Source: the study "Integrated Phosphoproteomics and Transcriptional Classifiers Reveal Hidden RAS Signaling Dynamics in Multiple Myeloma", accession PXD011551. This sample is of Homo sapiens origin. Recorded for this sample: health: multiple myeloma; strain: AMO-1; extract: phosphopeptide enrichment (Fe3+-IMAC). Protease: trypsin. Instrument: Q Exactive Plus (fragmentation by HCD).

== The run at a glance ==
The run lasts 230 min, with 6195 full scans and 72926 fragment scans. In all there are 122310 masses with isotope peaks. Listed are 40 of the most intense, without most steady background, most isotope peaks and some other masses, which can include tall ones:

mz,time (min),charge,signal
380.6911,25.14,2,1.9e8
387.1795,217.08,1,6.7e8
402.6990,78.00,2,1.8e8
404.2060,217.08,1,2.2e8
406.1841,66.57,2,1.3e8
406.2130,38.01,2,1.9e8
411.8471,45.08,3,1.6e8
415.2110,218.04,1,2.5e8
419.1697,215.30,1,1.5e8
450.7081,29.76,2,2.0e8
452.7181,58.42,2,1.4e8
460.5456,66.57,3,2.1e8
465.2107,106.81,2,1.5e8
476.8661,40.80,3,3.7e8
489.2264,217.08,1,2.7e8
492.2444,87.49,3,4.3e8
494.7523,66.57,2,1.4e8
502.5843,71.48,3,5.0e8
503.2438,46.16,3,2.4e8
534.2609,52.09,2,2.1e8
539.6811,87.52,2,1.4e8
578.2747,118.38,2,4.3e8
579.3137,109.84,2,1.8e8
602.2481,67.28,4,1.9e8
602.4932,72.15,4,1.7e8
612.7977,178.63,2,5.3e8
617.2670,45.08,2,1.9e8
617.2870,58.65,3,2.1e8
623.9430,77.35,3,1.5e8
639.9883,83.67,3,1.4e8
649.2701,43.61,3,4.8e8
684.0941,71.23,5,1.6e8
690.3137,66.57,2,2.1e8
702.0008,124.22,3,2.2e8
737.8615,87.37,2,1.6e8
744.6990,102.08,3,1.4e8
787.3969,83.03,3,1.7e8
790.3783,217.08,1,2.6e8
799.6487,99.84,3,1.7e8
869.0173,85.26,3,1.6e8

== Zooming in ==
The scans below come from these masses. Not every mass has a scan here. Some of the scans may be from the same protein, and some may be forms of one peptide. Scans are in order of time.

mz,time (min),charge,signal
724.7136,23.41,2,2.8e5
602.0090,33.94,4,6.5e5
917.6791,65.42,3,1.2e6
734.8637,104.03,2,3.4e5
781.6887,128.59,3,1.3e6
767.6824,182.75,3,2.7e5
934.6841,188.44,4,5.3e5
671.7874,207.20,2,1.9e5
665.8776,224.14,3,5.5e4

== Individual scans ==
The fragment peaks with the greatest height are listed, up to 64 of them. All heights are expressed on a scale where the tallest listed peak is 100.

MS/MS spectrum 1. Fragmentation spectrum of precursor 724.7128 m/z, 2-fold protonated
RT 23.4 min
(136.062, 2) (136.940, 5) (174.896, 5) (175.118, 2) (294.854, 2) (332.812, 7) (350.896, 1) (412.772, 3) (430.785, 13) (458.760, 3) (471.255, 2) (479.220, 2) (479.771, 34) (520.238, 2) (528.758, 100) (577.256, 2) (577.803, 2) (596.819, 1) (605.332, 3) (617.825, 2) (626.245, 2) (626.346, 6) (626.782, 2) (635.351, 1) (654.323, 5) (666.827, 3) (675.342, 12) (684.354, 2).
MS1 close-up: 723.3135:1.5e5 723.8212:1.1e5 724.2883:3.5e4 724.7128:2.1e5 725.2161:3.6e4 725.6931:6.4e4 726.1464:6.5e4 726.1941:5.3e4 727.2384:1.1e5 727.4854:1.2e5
Best match: unassigned

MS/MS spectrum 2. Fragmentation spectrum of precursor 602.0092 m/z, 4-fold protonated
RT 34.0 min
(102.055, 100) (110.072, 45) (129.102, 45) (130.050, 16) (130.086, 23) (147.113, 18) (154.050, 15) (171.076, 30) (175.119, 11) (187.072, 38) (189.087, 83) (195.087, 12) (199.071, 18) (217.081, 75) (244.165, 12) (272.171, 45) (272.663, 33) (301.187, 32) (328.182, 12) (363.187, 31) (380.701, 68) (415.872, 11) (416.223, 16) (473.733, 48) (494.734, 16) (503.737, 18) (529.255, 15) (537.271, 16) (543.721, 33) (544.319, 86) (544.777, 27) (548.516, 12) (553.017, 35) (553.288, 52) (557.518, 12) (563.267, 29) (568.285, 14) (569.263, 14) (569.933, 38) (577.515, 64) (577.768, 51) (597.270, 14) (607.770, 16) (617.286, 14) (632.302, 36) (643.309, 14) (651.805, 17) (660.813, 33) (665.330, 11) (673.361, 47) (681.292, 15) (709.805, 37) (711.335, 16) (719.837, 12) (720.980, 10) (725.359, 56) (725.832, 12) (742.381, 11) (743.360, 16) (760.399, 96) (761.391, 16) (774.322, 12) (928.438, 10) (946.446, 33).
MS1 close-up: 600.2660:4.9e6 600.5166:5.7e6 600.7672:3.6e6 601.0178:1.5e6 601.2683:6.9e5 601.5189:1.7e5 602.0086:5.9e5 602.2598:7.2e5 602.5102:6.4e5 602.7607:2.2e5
Best match: SESHRKS[Phospho]LGS[Phospho]TEGESESRPGK (60%); or SESHRKS[Phospho]LGST[Phospho]EGESESRPGK (25%); or SESHRKSLGS[Phospho]T[Phospho]EGESESRPGK (5%)
Positional isomers that this scan does not fully resolve.
Protein: Regulator of G-protein signaling 14 (RGS14, O43566)
Labelled peaks (first sequence):
m/z 147.113: y1 +K
m/z 301.187: y3 +PG
m/z 544.319: y5 +SR
m/z 272.663: y5(2+)
m/z 673.361: y6 +E
m/z 760.399: y7 +S
m/z 380.701: y7(2+)
m/z 946.446: y9 +GE
m/z 473.733: y9(2+)
m/z 217.081: b2 +SE
m/z 597.270: b5 +SHR
m/z 725.359: b6 +K
m/z 363.187: b6(2+)
m/z 129.102: y1-H2O
m/z 130.086: y1-NH3
m/z 328.182: y6-H2O(2+)
m/z 742.381: y7-H2O
m/z 743.360: y7-NH3
m/z 928.438: y9-H2O
m/z 529.255: y10-H2O(2+)
m/z 651.805: y13-H3PO4(2+)
m/z 199.071: b2-H2O
m/z 681.292: b12-H3PO4(2+)
m/z 709.805: b13-H3PO4(2+)
m/z 774.322: b14-H3PO4(2+)
m/z 189.087: a2
m/z 577.515: precursor-H3PO4(4+)
m/z 187.072: internal EG
m/z 102.055: immonium E
m/z 110.072: immonium H
m/z 577.768: precursor-H3PO4(4+) isotope

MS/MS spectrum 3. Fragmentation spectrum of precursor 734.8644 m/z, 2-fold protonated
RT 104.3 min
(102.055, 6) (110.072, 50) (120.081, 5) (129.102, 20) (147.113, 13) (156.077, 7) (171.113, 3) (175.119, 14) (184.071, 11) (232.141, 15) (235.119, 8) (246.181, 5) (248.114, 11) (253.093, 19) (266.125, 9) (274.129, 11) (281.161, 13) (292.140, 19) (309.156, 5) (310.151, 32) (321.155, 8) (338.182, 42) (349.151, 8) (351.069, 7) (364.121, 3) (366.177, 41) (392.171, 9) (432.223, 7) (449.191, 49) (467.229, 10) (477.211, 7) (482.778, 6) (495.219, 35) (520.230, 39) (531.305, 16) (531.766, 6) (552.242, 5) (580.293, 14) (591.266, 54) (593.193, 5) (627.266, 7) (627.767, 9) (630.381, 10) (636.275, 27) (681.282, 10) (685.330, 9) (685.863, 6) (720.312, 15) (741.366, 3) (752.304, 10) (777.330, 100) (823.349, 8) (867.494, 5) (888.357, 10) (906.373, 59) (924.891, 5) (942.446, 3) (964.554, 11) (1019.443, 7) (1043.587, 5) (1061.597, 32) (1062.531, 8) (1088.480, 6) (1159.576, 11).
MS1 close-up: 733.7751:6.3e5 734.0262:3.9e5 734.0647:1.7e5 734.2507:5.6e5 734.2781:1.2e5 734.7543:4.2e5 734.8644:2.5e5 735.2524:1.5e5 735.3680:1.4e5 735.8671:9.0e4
Best match: ATHPPPAS[Phospho]PSSLVK (85%); or something unlisted (15%)
Protein: Regulator of G-protein signaling 14 (RGS14, O43566)
Labelled peaks:
m/z 147.113: y1 +K
m/z 246.181: y2 +V
m/z 630.381: y6
m/z 1062.531: y10
m/z 531.766: y10(2+)
m/z 1159.576: y11 +P
m/z 580.293: y11(2+)
m/z 310.151: b3 +ATH
m/z 129.102: y1-H2O
m/z 867.494: y9-H3PO4
m/z 964.554: y10-H3PO4
m/z 482.778: y10-H3PO4(2+)
m/z 1061.597: y11-H3PO4
m/z 531.305: y11-H3PO4(2+)
m/z 292.140: b3-H2O
m/z 741.366: b8-H3PO4
m/z 110.072: immonium H

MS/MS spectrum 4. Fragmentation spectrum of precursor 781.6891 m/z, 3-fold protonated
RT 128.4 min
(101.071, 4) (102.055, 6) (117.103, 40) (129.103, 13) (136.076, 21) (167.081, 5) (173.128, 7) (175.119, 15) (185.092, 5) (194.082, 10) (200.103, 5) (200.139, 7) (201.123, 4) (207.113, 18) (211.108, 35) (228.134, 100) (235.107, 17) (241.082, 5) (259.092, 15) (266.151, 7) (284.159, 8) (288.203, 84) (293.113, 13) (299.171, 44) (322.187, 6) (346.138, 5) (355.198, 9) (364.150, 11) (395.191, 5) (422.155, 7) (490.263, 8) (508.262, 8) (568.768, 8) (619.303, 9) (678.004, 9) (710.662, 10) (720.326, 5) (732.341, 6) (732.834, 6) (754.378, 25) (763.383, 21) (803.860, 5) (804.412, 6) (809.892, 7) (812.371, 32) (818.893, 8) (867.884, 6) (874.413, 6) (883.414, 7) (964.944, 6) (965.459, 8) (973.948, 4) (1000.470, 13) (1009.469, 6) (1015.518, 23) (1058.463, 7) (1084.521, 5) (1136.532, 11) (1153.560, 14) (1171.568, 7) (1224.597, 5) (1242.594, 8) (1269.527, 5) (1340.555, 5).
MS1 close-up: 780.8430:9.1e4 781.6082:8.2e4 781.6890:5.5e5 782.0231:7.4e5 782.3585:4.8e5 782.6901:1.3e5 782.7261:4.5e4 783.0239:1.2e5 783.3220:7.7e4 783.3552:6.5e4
Best match: VQAYEEPSVASS[Phospho]PNGKESDLR (90%); or VQAYEEPSVAS[Phospho]SPNGKESDLR (5%)
Positional isomers that this scan does not fully resolve.
Protein: Ribonucleases P/MRP protein subunit POP1 (POP1, Q99575)
Labelled peaks (first sequence):
m/z 175.119: y1 +R
m/z 288.203: y2 +L
m/z 490.263: y4 +SD
m/z 619.303: y5 +E
m/z 804.412: y7 +GK
m/z 1015.518: y9 +PN
m/z 508.262: y9(2+)
m/z 812.371: y15(2+)
m/z 1058.463: y19(2+)
m/z 228.134: b2 +VQ
m/z 299.171: b3 +A
m/z 720.326: b6 +YEE
m/z 1171.568: y11-H3PO4
m/z 1242.594: y12-H3PO4
m/z 763.383: y15-H3PO4(2+)
m/z 803.860: y15-NH3(2+)
m/z 867.884: y16-H2O(2+)
m/z 973.948: y18-H3PO4(2+)
m/z 1009.469: y19-H3PO4(2+)
m/z 211.108: b2-NH3
m/z 200.139: a2
m/z 167.081: internal PS-H2O
m/z 185.092: internal PS
m/z 200.103: internal QA
m/z 207.113: internal AY-CO
m/z 235.107: internal AY
m/z 241.082: internal EE-H2O
m/z 259.092: internal EE
m/z 266.151: internal PSV-H2O
m/z 284.159: internal PSV
m/z 293.113: internal YE
m/z 346.138: internal AYE-H2O
m/z 355.198: internal PSVA
m/z 364.150: internal AYE
m/z 422.155: internal YEE
m/z 101.071: immonium Q
m/z 102.055: immonium E
m/z 136.076: immonium Y

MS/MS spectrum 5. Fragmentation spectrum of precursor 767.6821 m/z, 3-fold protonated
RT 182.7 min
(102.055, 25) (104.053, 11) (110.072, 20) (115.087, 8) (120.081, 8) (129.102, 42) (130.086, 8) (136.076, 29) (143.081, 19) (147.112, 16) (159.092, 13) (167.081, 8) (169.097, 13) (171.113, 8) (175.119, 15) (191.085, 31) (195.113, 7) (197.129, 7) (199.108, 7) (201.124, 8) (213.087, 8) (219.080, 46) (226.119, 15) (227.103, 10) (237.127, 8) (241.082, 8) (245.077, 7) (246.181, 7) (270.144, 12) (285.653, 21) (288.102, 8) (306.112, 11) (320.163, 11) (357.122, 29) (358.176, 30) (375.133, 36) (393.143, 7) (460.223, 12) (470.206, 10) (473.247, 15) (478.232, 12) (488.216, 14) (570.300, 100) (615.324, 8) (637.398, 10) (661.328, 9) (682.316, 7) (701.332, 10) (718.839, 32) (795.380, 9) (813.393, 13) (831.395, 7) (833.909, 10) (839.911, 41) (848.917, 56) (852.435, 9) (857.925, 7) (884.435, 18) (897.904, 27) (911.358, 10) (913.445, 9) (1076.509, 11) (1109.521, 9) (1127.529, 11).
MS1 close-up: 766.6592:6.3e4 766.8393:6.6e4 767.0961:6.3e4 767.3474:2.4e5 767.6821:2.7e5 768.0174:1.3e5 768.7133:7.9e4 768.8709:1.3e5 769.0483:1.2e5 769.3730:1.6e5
Best match: SMSSIPPYPASSLASSS[Phospho]PPGSGR via the M+1 peak (50%); or SMSSIPPYPASSLAS[Phospho]SSPPGSGR via the M+1 peak (30%); or SMSSIPPYPASSLASS[Phospho]SPPGSGR via the M+1 peak (10%)
Positional isomers that this scan does not fully resolve.
Protein: Liprin-alpha-1 (PPFIA1, Q13136)
Labelled peaks (first sequence):
m/z 175.119: y1 +R
m/z 473.247: y5
m/z 237.127: y5(2+)
m/z 570.300: y6 +P
m/z 285.653: y6(2+)
m/z 911.358: y9 +SSS[Phospho]
m/z 897.904: y18(2+)
m/z 219.080: b2 +SM
m/z 306.112: b3 +S
m/z 393.143: b4 +S
m/z 320.163: y7-H3PO4(2+)
m/z 848.917: y18-H3PO4(2+)
m/z 288.102: b3-H2O
m/z 375.133: b4-H2O
m/z 488.216: b5-H2O
m/z 682.316: b7-H2O
m/z 191.085: a2
m/z 169.097: internal PA
m/z 195.113: internal PP
m/z 201.124: internal SI
m/z 358.176: internal PPY
m/z 104.053: immonium M
m/z 136.076: immonium Y

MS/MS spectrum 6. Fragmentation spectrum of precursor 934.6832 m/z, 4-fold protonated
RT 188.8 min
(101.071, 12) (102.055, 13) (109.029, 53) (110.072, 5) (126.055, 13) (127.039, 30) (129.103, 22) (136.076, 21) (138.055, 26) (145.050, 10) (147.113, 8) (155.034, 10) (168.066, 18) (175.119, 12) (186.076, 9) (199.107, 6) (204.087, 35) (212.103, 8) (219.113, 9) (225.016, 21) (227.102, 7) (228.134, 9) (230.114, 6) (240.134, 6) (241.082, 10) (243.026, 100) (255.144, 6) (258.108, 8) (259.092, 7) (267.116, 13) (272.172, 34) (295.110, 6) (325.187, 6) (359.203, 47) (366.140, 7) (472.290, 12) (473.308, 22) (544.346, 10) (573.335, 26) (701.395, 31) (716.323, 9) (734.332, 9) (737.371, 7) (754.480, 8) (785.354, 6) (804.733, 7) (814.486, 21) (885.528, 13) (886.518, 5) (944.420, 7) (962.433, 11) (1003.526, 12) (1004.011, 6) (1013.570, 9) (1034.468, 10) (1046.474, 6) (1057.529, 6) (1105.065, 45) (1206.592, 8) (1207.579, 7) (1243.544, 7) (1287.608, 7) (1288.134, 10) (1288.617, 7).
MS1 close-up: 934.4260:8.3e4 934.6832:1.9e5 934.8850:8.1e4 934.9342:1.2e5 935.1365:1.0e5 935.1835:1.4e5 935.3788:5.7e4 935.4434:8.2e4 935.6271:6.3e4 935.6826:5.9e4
Best match: not identified

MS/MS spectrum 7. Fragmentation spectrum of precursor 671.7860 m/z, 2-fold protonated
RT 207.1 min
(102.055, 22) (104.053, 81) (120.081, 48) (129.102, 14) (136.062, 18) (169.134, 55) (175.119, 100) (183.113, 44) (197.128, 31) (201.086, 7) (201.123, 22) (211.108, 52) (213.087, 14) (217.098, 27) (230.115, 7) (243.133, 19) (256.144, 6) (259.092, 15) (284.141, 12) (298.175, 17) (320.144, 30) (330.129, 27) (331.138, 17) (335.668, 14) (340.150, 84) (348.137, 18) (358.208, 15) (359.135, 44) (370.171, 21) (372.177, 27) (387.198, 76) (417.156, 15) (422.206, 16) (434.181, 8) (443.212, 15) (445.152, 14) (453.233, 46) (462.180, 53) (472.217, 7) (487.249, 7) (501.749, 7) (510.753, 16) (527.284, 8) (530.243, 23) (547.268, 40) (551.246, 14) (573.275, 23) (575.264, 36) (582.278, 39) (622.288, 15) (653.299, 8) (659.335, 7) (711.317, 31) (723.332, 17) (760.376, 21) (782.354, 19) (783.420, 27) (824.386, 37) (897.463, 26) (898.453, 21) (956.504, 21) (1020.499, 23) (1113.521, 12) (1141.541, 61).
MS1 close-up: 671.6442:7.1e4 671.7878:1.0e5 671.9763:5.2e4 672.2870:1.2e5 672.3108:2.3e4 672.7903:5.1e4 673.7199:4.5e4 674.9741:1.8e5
Best match: MS[Phospho]FNLPWPDR (99%)
Protein: TBC1 domain family member 23 (TBC1D23, Q9NUY8)
Labelled peaks:
m/z 175.119: y1 +R
m/z 387.198: y3 +PD
m/z 573.275: y4 +W
m/z 335.668: y5(2+) +P
m/z 783.420: y6 +L
m/z 897.463: y7 +N
m/z 370.171: y3-NH3
m/z 653.299: y5-NH3
m/z 348.137: b3-H3PO4
m/z 462.180: b4-H3PO4
m/z 575.264: b5-H3PO4
m/z 104.053: immonium M
m/z 120.081: immonium F

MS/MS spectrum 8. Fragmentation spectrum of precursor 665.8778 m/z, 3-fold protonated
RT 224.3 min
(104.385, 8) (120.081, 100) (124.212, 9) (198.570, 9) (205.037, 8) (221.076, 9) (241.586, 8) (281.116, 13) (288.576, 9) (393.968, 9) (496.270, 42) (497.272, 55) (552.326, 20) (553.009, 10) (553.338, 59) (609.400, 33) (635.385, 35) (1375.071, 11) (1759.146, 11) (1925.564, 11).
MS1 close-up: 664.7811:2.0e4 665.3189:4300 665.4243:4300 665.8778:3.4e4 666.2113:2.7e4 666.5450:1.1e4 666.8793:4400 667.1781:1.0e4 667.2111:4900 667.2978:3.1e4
Best match: not identified

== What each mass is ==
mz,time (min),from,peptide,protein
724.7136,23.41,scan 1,unassigned,-
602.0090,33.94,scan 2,SESHRKS[Phospho]LGS[Phospho]TEGESESRPGK (site uncertain),RGS14
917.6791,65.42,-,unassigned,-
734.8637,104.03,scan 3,ATHPPPAS[Phospho]PSSLVK,RGS14
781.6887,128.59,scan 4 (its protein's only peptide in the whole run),VQAYEEPSVASS[Phospho]PNGKESDLR (site uncertain),POP1 (rests on one peptide)
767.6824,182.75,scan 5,SMSSIPPYPASSLASSS[Phospho]PPGSGR via the M+1 peak (site uncertain),PPFIA1
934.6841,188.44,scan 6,unassigned,-
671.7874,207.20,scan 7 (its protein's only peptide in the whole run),MS[Phospho]FNLPWPDR,TBC1D23 (rests on one peptide)
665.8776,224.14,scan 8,unassigned,-

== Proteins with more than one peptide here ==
- Scans 2 and 3: 2 peptides of Regulator of G-protein signaling 14 (RGS14, O43566). These scans cover residues 282-302 and 471-484 of its 566 residues.